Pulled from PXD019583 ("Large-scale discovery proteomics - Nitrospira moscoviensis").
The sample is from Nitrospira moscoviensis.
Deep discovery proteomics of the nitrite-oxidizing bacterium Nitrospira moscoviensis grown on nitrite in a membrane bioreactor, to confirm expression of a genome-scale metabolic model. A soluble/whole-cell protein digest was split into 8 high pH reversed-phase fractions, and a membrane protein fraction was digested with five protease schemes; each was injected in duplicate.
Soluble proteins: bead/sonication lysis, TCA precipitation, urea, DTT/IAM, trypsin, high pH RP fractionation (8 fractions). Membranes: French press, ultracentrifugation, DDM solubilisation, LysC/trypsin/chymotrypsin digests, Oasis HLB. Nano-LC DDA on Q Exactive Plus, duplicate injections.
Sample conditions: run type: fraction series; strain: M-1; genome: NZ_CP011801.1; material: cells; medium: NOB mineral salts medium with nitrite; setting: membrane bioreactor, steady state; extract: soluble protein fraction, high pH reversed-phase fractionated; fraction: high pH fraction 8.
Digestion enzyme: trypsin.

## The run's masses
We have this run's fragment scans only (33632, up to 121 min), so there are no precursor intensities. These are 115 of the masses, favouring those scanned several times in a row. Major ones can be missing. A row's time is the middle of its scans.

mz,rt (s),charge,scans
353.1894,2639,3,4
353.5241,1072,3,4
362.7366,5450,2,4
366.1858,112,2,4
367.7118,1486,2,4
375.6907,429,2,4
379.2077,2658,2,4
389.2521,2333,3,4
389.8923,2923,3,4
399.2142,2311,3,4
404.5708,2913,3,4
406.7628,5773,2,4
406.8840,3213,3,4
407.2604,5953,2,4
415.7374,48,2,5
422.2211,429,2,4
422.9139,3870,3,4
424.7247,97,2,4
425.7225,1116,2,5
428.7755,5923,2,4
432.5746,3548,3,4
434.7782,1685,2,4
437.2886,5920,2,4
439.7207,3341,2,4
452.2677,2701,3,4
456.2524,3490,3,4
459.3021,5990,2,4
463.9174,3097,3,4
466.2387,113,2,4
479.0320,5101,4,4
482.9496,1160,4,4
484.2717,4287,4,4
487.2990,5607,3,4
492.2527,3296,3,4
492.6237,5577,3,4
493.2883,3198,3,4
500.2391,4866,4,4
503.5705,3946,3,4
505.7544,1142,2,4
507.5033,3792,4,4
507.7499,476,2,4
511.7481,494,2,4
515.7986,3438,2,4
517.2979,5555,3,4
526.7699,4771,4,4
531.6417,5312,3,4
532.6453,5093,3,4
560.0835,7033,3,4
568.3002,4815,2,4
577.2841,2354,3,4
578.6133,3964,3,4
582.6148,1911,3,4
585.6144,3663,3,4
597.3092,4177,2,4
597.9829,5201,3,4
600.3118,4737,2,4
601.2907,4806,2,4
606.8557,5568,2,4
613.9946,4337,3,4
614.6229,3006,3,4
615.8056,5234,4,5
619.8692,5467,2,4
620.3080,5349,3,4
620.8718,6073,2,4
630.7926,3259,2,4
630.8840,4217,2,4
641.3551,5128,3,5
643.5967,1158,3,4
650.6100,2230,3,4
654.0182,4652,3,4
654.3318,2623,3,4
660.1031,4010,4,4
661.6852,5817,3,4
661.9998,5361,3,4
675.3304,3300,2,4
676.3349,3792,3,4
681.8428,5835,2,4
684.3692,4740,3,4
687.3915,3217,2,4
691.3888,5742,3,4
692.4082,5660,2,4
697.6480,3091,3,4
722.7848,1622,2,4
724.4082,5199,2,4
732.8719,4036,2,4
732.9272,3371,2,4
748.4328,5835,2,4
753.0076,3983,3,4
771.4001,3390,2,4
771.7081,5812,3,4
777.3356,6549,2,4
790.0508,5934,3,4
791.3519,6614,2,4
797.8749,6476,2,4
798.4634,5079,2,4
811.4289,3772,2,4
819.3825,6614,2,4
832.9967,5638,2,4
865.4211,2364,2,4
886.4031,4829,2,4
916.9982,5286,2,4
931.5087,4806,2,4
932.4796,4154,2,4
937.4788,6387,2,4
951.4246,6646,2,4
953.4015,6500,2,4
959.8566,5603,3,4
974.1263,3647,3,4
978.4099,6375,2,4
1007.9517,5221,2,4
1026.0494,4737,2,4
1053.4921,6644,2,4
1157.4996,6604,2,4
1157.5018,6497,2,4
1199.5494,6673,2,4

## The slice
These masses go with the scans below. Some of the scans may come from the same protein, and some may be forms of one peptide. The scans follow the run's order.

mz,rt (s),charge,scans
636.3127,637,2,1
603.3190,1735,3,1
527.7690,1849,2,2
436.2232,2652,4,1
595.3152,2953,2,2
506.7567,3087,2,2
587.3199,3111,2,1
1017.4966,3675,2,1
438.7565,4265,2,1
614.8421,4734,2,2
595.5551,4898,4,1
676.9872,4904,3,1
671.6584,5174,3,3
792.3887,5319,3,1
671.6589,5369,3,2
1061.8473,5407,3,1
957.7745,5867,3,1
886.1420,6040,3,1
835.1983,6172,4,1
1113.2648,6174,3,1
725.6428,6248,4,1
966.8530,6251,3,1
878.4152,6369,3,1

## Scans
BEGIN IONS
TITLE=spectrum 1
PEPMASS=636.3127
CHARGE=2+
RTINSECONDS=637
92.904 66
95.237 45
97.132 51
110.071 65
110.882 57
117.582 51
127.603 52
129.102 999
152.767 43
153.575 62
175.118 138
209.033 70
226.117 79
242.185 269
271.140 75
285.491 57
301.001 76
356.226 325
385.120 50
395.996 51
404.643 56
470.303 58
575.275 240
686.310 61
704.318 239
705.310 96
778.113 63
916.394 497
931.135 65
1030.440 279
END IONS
Peaks accounted for:
y8 916.394
b3 356.226
y9 1030.440
b2 242.185
y5 575.275
y6 704.318
y1 175.118
y6-H2O 686.310
Best match: LKNPDEPSSER (0.99)
From: Polyribonucleotide nucleotidyltransferase (pnp, A0A0K2GJQ2)

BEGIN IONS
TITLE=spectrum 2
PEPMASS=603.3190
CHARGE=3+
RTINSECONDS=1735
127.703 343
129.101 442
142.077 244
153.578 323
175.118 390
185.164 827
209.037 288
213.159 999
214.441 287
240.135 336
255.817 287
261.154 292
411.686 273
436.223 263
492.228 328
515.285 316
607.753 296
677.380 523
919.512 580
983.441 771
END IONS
Peaks accounted for:
b2 213.159
a2 185.164
y10 983.441
y1 175.118
y10++ 492.228
Best match: IVLIEKEPAC[+57.0215]GAHASGR (0.60)
From: L-2-hydroxyglutarate oxidase (NITMOv2_3317, A0A0K2GFH2), if the peptide is right

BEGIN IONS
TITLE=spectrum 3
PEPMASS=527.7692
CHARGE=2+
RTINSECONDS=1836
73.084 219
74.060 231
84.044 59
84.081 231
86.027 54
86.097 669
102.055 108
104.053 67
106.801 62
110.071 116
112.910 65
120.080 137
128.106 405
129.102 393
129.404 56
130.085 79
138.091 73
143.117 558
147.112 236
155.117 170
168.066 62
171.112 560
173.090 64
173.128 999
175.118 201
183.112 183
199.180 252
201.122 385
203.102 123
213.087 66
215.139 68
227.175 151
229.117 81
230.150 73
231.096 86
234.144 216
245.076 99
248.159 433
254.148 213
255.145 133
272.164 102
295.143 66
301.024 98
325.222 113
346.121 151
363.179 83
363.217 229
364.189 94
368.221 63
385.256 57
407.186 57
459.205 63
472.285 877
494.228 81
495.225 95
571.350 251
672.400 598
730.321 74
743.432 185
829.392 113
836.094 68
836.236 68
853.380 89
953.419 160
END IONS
Peaks accounted for: -
Best match: not identified

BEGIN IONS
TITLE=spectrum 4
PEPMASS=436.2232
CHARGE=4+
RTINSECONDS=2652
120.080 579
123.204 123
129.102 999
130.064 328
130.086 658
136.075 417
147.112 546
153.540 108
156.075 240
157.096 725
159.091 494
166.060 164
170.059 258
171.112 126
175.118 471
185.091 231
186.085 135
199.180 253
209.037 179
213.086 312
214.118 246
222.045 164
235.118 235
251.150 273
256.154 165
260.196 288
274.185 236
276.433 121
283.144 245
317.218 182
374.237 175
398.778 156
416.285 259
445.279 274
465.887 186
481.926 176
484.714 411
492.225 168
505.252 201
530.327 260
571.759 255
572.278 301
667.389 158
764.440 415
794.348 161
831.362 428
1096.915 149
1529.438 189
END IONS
Peaks accounted for:
y1-H2O 129.102
a2 157.096
y1-NH3 130.086
y1 147.112
imm(W) 159.091
y7 764.440
y2 260.196
y5 530.327
y4 416.285
b2 185.091
int PHNVG 505.252
y3 317.218
y6 667.389
Best match: SPDGGQHWLPHNVGLK (0.99)
From: BNR repeat protein (NITMOv2_0429, A0A0K2G7F3)

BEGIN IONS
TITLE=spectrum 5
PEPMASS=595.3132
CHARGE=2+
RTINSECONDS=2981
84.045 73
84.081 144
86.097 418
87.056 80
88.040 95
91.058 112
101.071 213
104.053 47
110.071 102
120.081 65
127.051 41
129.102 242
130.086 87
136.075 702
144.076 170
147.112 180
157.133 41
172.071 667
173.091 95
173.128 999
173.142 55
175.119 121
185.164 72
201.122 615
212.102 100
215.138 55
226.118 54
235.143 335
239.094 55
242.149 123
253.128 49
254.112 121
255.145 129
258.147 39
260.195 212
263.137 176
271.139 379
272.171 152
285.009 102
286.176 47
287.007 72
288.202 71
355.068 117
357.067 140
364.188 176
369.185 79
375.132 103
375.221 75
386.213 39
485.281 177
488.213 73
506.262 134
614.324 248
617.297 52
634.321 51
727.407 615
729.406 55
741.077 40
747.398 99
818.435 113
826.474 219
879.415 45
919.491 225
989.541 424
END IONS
Peaks accounted for:
b2 172.071
imm(L/I) 86.097
b3 271.139
y1-H2O 129.102
y8 919.491
imm(Q) 101.071
y2 260.195
y1 147.112
a2 144.076
imm(K-NH3) 84.081
y4 506.262
b3-NH3 254.112
y7 818.435
int QMD 375.132
y6 747.398
imm(D) 88.040
y1-NH3 130.086
a1 87.056
y3 375.221
int LQMD 488.213
imm(Q-NH3) 84.045
y5-NH3 617.297
y5 634.321
b3-H2O 253.128
imm(M) 104.053
int TAL 286.176
Best match: NGVTALQMDIK (0.99)
From: Polyribonucleotide nucleotidyltransferase (pnp, A0A0K2GJQ2)
Likely co-fragmented peptide: TVYVLEVNPR (2+), giving y1 175.119, b2 201.122, y2 272.171, y3 386.213, y4 485.281, y5 614.324, y6 727.407, y7 826.474, y8 989.541

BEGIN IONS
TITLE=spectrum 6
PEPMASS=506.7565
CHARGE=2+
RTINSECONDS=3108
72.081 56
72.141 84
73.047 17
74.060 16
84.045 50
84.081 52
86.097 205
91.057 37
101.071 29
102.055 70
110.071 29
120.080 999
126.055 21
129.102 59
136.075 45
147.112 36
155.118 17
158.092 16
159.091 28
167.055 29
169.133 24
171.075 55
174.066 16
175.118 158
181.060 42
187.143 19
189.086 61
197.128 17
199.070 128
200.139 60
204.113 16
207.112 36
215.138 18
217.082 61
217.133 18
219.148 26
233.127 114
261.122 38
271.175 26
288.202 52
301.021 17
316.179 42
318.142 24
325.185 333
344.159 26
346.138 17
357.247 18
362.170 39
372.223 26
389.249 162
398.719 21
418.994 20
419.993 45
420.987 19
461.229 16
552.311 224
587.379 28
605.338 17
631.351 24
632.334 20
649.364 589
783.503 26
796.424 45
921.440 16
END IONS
Peaks accounted for:
imm(F) 120.080
y5 649.364
y5++ 325.185
y4 552.311
imm(L/I) 86.097
y3 389.249
y1 175.118
b2-H2O 199.070
int PY-CO 233.127
a1 102.055
b2 217.082
a2 189.086
y2 288.202
imm(E-H2O) 84.045
imm(Y) 136.075
y6 796.424
y5-H2O++ 316.179
int PYT 362.170
int PY 261.122
y2-NH3 271.175
int PYT-H2O 344.159
y3-NH3 372.223
y5-H2O 631.351
y6++ 398.719
y5-NH3 632.334
int TL-CO 187.143
int TL 215.138
int TL-H2O 197.128
b3-H2O 346.138
y1-NH3 158.092
imm(T) 74.060
Best match: ESFPYTLR (0.99)
From: Polyribonucleotide nucleotidyltransferase (pnp, A0A0K2GJQ2)

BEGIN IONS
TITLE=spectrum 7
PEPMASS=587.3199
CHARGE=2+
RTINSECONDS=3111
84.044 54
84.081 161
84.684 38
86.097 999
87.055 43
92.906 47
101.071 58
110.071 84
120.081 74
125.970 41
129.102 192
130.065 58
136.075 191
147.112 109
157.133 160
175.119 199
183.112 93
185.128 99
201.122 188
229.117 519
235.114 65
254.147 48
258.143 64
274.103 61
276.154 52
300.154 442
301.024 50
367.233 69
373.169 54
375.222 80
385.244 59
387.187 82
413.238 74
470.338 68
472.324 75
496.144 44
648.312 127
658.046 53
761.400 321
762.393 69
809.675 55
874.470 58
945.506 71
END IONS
Peaks accounted for:
imm(L/I) 86.097
b2 229.117
b3 300.154
y7 761.400
y1-H2O 129.102
a2 201.122
imm(K-NH3) 84.081
int AI-CO 157.133
y6 648.312
y1 147.112
int AI 185.128
int LSDA 387.187
y3 375.222
b4 413.238
y2-H2O 258.143
int SDA 274.103
a4 385.244
imm(E-H2O) 84.044
int SDAV 373.169
y2 276.154
Best match: LDAILSDAVEK (0.99)
From: Polyribonucleotide nucleotidyltransferase (pnp, A0A0K2GJQ2)

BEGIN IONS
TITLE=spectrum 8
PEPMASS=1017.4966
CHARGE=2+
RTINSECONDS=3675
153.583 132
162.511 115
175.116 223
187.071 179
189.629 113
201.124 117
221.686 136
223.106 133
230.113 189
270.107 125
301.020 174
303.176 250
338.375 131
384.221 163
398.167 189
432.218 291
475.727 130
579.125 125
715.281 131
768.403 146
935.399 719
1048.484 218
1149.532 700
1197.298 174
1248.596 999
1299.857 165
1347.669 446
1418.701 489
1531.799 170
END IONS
Peaks accounted for:
y11 1248.596
y8 935.399
y10 1149.532
y13 1418.701
y12 1347.669
y3 432.218
y2 303.176
y1 175.116
y9 1048.484
int TQ 230.113
b4-H2O 398.167
b2 187.071
y14 1531.799
b3-H2O 270.107
int SL 201.124
Best match: GETQSLAVVTLGTTEDEQR (0.99)
From: Polyribonucleotide nucleotidyltransferase (pnp, A0A0K2GJQ2)

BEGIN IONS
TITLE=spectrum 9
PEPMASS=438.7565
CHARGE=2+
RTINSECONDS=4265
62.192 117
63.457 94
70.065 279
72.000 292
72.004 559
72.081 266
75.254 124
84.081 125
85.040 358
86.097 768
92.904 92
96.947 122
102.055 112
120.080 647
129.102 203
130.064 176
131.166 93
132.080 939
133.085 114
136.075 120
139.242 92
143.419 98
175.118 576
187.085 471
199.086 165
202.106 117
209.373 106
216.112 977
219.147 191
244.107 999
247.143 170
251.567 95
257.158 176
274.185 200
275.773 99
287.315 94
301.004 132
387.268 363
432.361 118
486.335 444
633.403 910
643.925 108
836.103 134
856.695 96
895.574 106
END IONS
Peaks accounted for:
b2 244.107
a2 216.112
y5 633.403
imm(L/I) 86.097
imm(F) 120.080
y1 175.118
y4 486.335
y3 387.268
imm(V) 72.081
y2 274.185
int FV-CO 219.147
y2-NH3 257.158
int FV 247.143
Best match: GWFVLVR (0.99)
From: Cytochrome P460 domain-containing protein (NITMOv2_0103, A0A0K2GJD0)

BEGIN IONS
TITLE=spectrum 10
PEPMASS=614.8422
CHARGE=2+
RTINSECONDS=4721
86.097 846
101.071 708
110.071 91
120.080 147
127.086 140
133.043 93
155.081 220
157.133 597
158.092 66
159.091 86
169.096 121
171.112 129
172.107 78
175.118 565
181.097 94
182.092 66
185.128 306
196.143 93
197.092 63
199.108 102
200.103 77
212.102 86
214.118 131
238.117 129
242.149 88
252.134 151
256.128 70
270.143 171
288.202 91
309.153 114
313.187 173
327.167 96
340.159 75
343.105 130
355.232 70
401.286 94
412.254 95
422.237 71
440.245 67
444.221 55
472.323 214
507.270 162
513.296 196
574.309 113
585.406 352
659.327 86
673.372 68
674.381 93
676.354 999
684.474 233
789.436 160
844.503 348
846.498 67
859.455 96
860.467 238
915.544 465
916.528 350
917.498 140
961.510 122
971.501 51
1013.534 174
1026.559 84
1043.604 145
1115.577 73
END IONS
Peaks accounted for:
y5 676.354
imm(L/I) 86.097
y1 175.118
y7 860.467
int PTA 270.143
y6 789.436
int PTA-H2O 252.134
imm(F) 120.080
b2 171.112
int GPT-H2O 238.117
int GPTA 327.167
a5 412.254
imm(W) 159.091
y5-NH3 659.327
b5-H2O 422.237
int GPT 256.128
b5 440.245
y1-NH3 158.092
Best match: IGPTAIPAFWR (0.99)
From: L-2-hydroxyglutarate oxidase (NITMOv2_3317, A0A0K2GFH2)
Likely co-fragmented peptide: ALQAC[+57.0215]VLALIR (2+), giving b2 185.128, y2 288.202, b3 313.187, y3 401.286, y4 472.323, y5 585.406, y6 684.474, y7 844.503, y8 915.544, y9 1043.604

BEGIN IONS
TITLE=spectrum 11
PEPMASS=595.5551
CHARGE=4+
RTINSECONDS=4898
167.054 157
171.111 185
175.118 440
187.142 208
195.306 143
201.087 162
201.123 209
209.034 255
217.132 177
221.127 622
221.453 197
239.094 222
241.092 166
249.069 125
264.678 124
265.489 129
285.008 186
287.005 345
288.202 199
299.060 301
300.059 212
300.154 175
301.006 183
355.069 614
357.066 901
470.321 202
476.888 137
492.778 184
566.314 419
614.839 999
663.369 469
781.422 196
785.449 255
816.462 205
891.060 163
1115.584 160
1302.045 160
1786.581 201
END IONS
Peaks accounted for:
y11++ 614.839
a2 221.127
y12++ 663.369
y1 175.118
y10++ 566.314
y2 288.202
y7-NH3 781.422
y9++ 492.778
Best match: TFMLHYNFPPFSVGEARPLR (0.90)
From: Polyribonucleotide nucleotidyltransferase (pnp, A0A0K2GJQ2)

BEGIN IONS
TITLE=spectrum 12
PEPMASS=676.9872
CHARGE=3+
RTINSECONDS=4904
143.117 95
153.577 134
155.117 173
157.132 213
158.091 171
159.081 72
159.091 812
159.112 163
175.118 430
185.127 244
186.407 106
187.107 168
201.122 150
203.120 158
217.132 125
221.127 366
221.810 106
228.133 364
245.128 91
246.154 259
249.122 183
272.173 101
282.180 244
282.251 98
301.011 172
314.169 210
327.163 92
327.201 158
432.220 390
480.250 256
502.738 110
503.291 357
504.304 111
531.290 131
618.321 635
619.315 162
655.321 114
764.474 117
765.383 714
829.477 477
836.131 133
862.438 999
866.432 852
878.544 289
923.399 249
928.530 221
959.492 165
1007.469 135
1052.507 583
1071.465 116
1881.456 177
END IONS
Peaks accounted for:
y8 862.438
y7 765.383
y6 618.321
y1 175.118
y4 432.220
a2 221.127
y2 246.154
y9++ 480.250
b7 923.399
b2 249.122
y1-NH3 158.091
y9 959.492
y5 531.290
Best match: TFM[+15.9949]LHYNFPPFSVGEAR (0.98)
From: Polyribonucleotide nucleotidyltransferase (pnp, A0A0K2GJQ2)

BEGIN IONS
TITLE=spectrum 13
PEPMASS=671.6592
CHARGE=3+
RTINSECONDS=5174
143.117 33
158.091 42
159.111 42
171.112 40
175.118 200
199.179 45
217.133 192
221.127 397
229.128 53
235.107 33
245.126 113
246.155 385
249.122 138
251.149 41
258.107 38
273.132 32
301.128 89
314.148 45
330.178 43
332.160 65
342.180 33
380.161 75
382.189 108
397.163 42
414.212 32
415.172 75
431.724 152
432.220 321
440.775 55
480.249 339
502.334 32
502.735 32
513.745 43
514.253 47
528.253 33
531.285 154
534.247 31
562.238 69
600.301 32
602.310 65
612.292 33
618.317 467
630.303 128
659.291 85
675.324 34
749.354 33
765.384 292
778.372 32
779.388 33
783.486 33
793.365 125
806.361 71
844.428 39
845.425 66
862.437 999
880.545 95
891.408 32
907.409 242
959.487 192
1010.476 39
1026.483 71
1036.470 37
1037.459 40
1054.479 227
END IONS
Compared with scan 12, this peptide measures about 15.98 Da lighter. The peaks in common include that scan's y2, y4, y5, y6, y7, y8, y9 and y9++. Shifted by that mass: that scan's b7 to 907.409.
Peaks accounted for:
y8 862.437
y6 618.317
a2 221.127
y2 246.155
y9++ 480.249
y4 432.220
y7 765.384
b7 907.409
b8 1054.479
y1 175.118
int FP-CO 217.133
y9 959.487
y5 531.285
y8++ 431.724
b2 249.122
b5 630.303
b6 793.365
int FP 245.126
int MLH 382.189
int HY 301.128
b3 380.161
int HYN 415.172
a8 1026.483
int HYNF 562.238
a5 602.310
int PFS 332.160
y2-NH3 229.128
int PFS-H2O 314.148
y1-NH3 158.091
int LH 251.149
b8-NH3 1037.459
y8-H2O 844.428
int GEA 258.107
b8-H2O 1036.470
int FPP 342.180
int FS 235.107
b5-H2O 612.292
int LHYN 528.253
y6-H2O 600.301
int HY-CO 273.132
int LHY 414.212
Best match: TFMLHYNFPPFSVGEAR (0.99)
From: Polyribonucleotide nucleotidyltransferase (pnp, A0A0K2GJQ2)

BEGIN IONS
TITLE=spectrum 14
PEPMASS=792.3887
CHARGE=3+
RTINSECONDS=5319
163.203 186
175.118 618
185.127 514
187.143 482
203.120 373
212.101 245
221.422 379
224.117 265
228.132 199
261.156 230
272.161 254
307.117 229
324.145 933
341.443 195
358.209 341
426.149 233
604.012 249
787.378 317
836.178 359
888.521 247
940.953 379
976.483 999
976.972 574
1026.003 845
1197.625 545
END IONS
Peaks accounted for:
y16++ 976.483
b2 324.145
y17++ 1026.003
y1 175.118
y15++ 940.953
int VAG 228.132
Best match: WHVAGPWSTALRPEFYWDR selected as M+1 (0.60)
From: Porin (NITMOv2_4596, A0A0K2GJ45), if the peptide is right

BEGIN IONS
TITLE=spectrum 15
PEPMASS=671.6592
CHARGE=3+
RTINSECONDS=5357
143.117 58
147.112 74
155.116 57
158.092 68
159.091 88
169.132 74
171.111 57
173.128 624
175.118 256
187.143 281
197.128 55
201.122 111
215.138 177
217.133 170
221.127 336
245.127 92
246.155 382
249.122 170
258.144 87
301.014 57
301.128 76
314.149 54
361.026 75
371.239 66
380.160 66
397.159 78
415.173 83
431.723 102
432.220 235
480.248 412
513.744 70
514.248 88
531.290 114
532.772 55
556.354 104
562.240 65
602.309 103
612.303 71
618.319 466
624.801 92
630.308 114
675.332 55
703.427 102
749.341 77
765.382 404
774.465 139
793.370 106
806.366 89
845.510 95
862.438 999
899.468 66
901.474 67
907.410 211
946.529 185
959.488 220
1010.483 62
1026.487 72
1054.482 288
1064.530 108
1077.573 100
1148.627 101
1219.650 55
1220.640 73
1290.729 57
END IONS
The same precursor as scan 13, but 3 min later. Shared peaks include that scan's y4, y5, y6, y7, y8, y8++, y9 and y9++.
Peaks accounted for:
y8 862.438
y6 618.319
y9++ 480.248
y7 765.382
y2 246.155
a2 221.127
b8 1054.482
y1 175.118
y4 432.220
y9 959.488
b7 907.410
int FP-CO 217.133
b2 249.122
y5 531.290
b5 630.308
b6 793.370
a5 602.309
y8++ 431.723
int FP 245.127
b10++ 624.801
int HYN 415.173
int HY 301.128
a8 1026.487
b5-H2O 612.303
y1-NH3 158.092
b3 380.160
int HYNF 562.240
Best match: TFMLHYNFPPFSVGEAR (0.99)
From: Polyribonucleotide nucleotidyltransferase (pnp, A0A0K2GJQ2)

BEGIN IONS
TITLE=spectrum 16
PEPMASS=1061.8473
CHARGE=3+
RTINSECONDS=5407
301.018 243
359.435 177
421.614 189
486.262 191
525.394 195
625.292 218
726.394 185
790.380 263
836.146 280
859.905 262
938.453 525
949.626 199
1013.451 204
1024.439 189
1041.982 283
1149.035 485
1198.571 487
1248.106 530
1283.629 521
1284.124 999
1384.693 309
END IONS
Peaks accounted for:
y23++ 13C 1284.124
y22++ 1248.106
y8 938.453
y23++ 1283.629
y21++ 1198.571
y20++ 1149.035
y18++ 1041.982
y13++ 790.380
y5 625.292
y17++ 1013.451
Best match: GETQSLAVVTLGTTEDEQRIDALEGEYTR selected as M+2 (0.55) / GETQ[+0.9840]SLAVVTLGTTEDEQRIDALEGEYTR selected as M+1 (0.35)
The extra dalton could be deamidation or an isotope peak.
From: Polyribonucleotide nucleotidyltransferase (pnp, A0A0K2GJQ2)

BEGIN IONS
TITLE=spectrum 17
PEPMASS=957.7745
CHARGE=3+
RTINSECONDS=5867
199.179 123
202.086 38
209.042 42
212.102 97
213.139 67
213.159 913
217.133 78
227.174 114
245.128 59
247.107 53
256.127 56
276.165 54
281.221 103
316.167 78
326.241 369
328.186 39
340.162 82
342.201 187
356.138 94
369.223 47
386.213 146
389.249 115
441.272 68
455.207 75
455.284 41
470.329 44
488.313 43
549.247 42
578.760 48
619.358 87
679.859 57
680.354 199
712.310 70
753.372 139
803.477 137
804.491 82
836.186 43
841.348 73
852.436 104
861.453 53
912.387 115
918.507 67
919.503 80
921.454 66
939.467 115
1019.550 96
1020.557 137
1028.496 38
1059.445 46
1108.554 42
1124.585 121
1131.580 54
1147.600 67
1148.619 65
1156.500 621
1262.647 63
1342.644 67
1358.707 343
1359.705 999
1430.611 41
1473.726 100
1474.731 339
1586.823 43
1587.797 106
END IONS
Peaks accounted for:
y9 1156.500
b7 753.372
y7 912.387
b9 939.467
b8 852.436
b3 356.138
b4 455.207
y6 841.348
y5 712.310
b9-H2O 921.454
y9++ 578.760
y8 1059.445
y4 549.247
Best match: SMHVLNAVSPAFTC[+57.0215]SLPFAEYVC[+57.0215]DR (0.90)
From: L-2-hydroxyglutarate oxidase (NITMOv2_3317, A0A0K2GFH2)
Likely co-fragmented peptide: VLIIDPNQTDALMVLTR (2+), giving b2 213.159, y2 276.165, b3 326.241, y3 389.249, y5 619.358, y7 803.477, y8 918.507, y9 1019.550, y12 1358.707, y13 1473.726, y14 1586.823

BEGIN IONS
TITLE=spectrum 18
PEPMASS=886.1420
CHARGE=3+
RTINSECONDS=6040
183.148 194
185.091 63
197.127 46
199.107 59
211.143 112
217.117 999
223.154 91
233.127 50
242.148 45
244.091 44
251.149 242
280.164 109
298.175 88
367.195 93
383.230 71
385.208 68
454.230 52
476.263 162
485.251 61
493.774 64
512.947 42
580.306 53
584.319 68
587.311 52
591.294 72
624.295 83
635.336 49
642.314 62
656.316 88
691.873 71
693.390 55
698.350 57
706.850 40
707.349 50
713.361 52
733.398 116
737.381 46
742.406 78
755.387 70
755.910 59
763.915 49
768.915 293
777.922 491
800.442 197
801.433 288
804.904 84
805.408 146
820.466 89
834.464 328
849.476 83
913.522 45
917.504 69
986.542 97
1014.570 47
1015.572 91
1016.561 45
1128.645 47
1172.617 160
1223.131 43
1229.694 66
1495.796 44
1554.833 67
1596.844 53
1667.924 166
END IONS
Peaks accounted for:
y2 217.117
b14++ 777.922
b15++ 834.464
b14-H2O++ 768.915
b2 251.149
b15 1667.924
b10 1172.617
b13-H2O++ 733.398
int IPS-H2O 280.164
b9 986.542
a2 223.154
int IPS 298.175
b8 849.476
b13++ 742.406
b12++ 691.873
int PITA 383.230
b17-H2O++ 917.504
int PSLS 385.208
b14 1554.833
b9++ 493.774
int PS 185.091
y2-H2O 199.107
b6 693.390
b5 580.306
b11++ 635.336
Best match: HLTEVLGVHWPITAIPSLSSSTLPT (0.99)
From: Octanoyltransferase (lipB, A0A0K2G775)
Likely co-fragmented peptide: IPPYGTALLMTHETLTIPINMIGR (3+), giving b2 211.143, y4 476.263, y7 800.442, y8 913.522, y9 1014.570

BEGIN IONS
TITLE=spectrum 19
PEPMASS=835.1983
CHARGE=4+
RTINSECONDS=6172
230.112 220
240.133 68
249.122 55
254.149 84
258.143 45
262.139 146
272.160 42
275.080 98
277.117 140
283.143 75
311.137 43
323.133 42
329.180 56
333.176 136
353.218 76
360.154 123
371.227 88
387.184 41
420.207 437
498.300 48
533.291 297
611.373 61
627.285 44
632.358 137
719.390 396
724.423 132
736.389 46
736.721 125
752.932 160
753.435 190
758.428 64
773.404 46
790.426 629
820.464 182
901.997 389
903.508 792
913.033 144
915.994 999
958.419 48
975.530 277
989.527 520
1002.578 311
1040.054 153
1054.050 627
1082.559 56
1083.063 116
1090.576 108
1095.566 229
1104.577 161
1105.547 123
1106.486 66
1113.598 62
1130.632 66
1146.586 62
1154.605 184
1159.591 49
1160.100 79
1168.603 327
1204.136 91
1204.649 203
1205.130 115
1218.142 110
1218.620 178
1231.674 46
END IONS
Peaks accounted for:
b15++ 915.994
y9 903.508
y8 790.426
b17++ 1054.050
b16++ 989.527
y4 420.207
y7 719.390
b19++ 1168.603
y10 1002.578
y5 533.291
b18-H2O++ 1095.566
int TQ 230.112
b13++ 13C 753.435
b18++ 1104.577
b13++ 752.932
y2 262.139
int FE 277.117
y6 632.358
y3 333.176
b12++ 724.423
b18+++ 736.721
b20++ 1218.142
int VIAS 371.227
int IAS-H2O 254.149
b19-H2O++ 13C 1160.100
int YF-CO 283.143
y11 1130.632
b10++ 611.373
int TQV 329.180
int FE-CO 249.122
b19-H2O++ 1159.591
b4 498.300
y12 1231.674
y8-NH3 773.404
y5-H2O++ 258.143
int YF 311.137
int IAS 272.160
int LSAD 387.184
Best match: LIDRPLRPLFPEGYYFETQVIASVLSADK (0.99)
From: Polyribonucleotide nucleotidyltransferase (pnp, A0A0K2GJQ2)

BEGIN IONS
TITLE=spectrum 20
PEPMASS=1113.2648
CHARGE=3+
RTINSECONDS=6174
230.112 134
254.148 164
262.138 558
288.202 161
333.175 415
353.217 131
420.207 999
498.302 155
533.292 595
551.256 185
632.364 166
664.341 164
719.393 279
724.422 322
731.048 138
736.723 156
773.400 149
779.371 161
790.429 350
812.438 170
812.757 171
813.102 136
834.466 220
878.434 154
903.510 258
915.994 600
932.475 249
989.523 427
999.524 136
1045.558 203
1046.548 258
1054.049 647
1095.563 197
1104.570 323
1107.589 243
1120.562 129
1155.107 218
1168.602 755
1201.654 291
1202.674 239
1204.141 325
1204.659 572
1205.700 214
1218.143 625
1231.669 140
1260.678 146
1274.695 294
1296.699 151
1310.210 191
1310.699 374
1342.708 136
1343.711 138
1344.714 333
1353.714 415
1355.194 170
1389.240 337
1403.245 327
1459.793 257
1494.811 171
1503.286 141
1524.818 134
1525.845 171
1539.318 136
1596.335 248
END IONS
The same neutral mass as scan 19, at another charge and at about the same time. Shared peaks include scan 19's y3, y4, y5, y6, y7, y8, y9 and y12.
Peaks accounted for:
y4 420.207
b19++ 1168.602
b17++ 1054.049
b20++ 1218.143
b15++ 915.994
y5 533.292
y2 262.138
b16++ 989.523
y3 333.175
b23++ 1353.714
y8 790.429
b23-H2O++ 1344.714
b24++ 1403.245
b18++ 1104.570
b12++ 724.422
b21++ 1274.695
y7 719.393
y9 903.510
b25++ 1459.793
b28++ 1596.335
p-NH3+++ 1107.589
b14++ 834.466
b18-H2O++ 1095.563
b22++ 1310.210
b26-NH3++ 1494.811
y6 632.364
b4 498.302
y8-NH3 773.400
b26++ 1503.286
y12 1231.669
y13-NH3 1343.711
y26+++ 999.524
y13-H2O 1342.708
int TQ 230.112
Best match: LIDRPLRPLFPEGYYFETQVIASVLSADK (0.99)
From: Polyribonucleotide nucleotidyltransferase (pnp, A0A0K2GJQ2)

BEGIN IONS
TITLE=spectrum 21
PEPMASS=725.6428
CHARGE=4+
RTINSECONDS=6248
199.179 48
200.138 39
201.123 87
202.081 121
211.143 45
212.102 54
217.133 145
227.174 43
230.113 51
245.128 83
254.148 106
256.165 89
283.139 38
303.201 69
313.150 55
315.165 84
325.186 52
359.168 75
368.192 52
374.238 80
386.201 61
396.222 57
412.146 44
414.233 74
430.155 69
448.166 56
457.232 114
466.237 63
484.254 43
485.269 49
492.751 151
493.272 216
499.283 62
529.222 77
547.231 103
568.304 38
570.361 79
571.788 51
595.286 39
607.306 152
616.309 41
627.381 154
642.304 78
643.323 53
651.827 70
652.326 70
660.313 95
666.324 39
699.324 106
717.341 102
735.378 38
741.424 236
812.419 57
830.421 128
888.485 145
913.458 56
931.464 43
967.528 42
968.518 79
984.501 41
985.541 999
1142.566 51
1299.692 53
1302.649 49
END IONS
Peaks accounted for:
y10 985.541
y8 741.424
y10++ 493.272
y7 627.381
int PF-CO 217.133
y9 888.485
b9 830.421
int SN 202.081
b8-H2O 699.324
int GPV 254.148
b6 547.231
b8 717.341
b7 660.313
int AAL 256.165
int IS 201.123
int ISN 315.165
int PF 245.128
y4 374.238
y6 570.361
y10-NH3 968.518
b7-H2O 642.304
b6-H2O 529.222
int PFN 359.168
b5-H2O 430.155
y3 303.201
int AISN 386.201
b9-H2O 812.419
b5 448.166
b10-H2O 913.458
int AAS-H2O 212.102
y13 1299.692
int NGPV 368.192
int NIP 325.186
int AAS 230.113
b13-H2O 1142.566
b15 1302.649
int IP 211.143
b10 931.464
b11-H2O 984.501
Best match: TGSSDVIGITAASAALAISNIPFNGPVAGVK selected as M+1 (0.99)
From: Polyribonucleotide nucleotidyltransferase (pnp, A0A0K2GJQ2)

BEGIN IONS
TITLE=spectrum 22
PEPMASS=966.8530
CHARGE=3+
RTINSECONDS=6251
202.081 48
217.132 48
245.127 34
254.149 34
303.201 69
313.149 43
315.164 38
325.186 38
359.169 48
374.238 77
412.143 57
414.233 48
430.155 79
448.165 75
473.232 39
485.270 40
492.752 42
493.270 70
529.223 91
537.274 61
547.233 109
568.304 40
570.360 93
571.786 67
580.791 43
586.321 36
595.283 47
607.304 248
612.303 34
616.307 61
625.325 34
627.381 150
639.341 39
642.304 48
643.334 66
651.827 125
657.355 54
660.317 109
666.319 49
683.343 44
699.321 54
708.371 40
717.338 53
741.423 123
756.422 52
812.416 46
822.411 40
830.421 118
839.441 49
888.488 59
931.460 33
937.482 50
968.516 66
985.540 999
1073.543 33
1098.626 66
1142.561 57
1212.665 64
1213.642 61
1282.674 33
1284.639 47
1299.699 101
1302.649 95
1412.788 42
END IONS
Peaks accounted for:
y10 985.540
y7 627.381
y8 741.423
b9 830.421
b6 547.233
b7 660.317
y13 1299.699
b15 1302.649
y6 570.360
b6-H2O 529.223
b5-H2O 430.155
y4 374.238
b5 448.165
y10++ 493.270
y3 303.201
y11 1098.626
y10-NH3 968.516
y12 1212.665
y9 888.488
b13-H2O 1142.561
b8-H2O 699.321
b8 717.338
int PF-CO 217.132
int SN 202.081
b7-H2O 642.304
int PFN 359.169
b15-H2O 1284.639
b9-H2O 812.416
y14 1412.788
int ISN 315.164
int NIP 325.186
int GPV 254.149
int PF 245.127
b12 1073.543
y13-NH3 1282.674
b10 931.460
Best match: TGSSDVIGITAASAALAISNIPFNGPVAGVK (0.99)
From: Polyribonucleotide nucleotidyltransferase (pnp, A0A0K2GJQ2)

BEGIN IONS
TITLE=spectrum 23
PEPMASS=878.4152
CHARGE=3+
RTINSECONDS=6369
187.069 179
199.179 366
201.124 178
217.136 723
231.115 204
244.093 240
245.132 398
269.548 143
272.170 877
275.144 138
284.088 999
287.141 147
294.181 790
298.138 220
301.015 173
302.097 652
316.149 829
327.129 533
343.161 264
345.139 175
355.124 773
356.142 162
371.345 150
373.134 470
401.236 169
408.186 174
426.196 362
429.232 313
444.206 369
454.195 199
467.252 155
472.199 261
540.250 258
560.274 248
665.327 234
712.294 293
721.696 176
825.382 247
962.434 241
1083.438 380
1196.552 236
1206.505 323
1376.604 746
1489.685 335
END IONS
Peaks accounted for:
b3-H2O 284.088
int LSD 316.149
y2 294.181
b4-H2O 355.124
y12 1376.604
int MI-CO 217.136
b3 302.097
b4 373.134
int MI 245.132
a5 444.206
y13 1489.685
y10 1206.505
int ILSD 429.232
y6 712.294
int GDAV 343.161
b5 472.199
y4 540.250
y7 825.382
y8 962.434
int GDA 244.093
int LSD-H2O 298.138
int VM 231.115
b5-H2O 454.195
b2 187.069
int LS 201.124
a4 345.139
Best match: EGDAVMILSDILGLEDHLGDMDFK (0.99)
From: Polyribonucleotide nucleotidyltransferase (pnp, A0A0K2GJQ2)

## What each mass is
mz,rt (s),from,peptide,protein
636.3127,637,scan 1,LKNPDEPSSER,pnp
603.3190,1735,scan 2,IVLIEKEPAC[+57.0215]GAHASGR (uncertain),"L-2-hydroxyglutarate oxidase (A0A0K2GFH2), if the peptide is right"
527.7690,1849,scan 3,unknown,-
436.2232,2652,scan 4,SPDGGQHWLPHNVGLK,BNR repeat protein (A0A0K2G7F3)
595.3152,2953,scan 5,NGVTALQMDIK,pnp
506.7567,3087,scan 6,ESFPYTLR,pnp
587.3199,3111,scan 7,LDAILSDAVEK,pnp
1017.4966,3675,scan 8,GETQSLAVVTLGTTEDEQR,pnp
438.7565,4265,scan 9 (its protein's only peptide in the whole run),GWFVLVR,Cytochrome P460 domain-containing protein (A0A0K2GJD0) (rests on one peptide)
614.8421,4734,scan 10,IGPTAIPAFWR,L-2-hydroxyglutarate oxidase (A0A0K2GFH2)
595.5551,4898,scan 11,TFMLHYNFPPFSVGEARPLR,pnp
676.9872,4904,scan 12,TFM[+15.9949]LHYNFPPFSVGEAR,pnp
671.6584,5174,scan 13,TFMLHYNFPPFSVGEAR,pnp
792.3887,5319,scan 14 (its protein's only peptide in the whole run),WHVAGPWSTALRPEFYWDR selected as M+1 (uncertain),"Porin (A0A0K2GJ45), if the peptide is right (rests on one peptide)"
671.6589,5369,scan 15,TFMLHYNFPPFSVGEAR,pnp
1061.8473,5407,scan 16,GETQSLAVVTLGTTEDEQRIDALEGEYTR selected as M+2 (uncertain),pnp
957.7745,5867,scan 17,SMHVLNAVSPAFTC[+57.0215]SLPFAEYVC[+57.0215]DR,L-2-hydroxyglutarate oxidase (A0A0K2GFH2)
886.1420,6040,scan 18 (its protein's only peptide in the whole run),HLTEVLGVHWPITAIPSLSSSTLPT,lipB (rests on one peptide)
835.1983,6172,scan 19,LIDRPLRPLFPEGYYFETQVIASVLSADK,pnp
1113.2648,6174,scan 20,LIDRPLRPLFPEGYYFETQVIASVLSADK,pnp
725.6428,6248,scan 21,TGSSDVIGITAASAALAISNIPFNGPVAGVK selected as M+1,pnp
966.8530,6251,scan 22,TGSSDVIGITAASAALAISNIPFNGPVAGVK,pnp
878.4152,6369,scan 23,EGDAVMILSDILGLEDHLGDMDFK,pnp

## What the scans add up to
- Scans 1, 5, 6, 7, 8, 11, 12, 13, 15, 16, 19, 20, 21, 22 and 23: 11 peptides of Polyribonucleotide nucleotidyltransferase (pnp, A0A0K2GJQ2). These scans cover residues 92-151, 268-289, 344-392, 417-424, 469-492 and 498-508 of its 705 residues.
- Scans 10 and 17: 2 peptides of L-2-hydroxyglutarate oxidase (NITMOv2_3317, A0A0K2GFH2). These scans cover residues 263-273 and 369-393 of its 399 residues. Scan 2 may belong here too.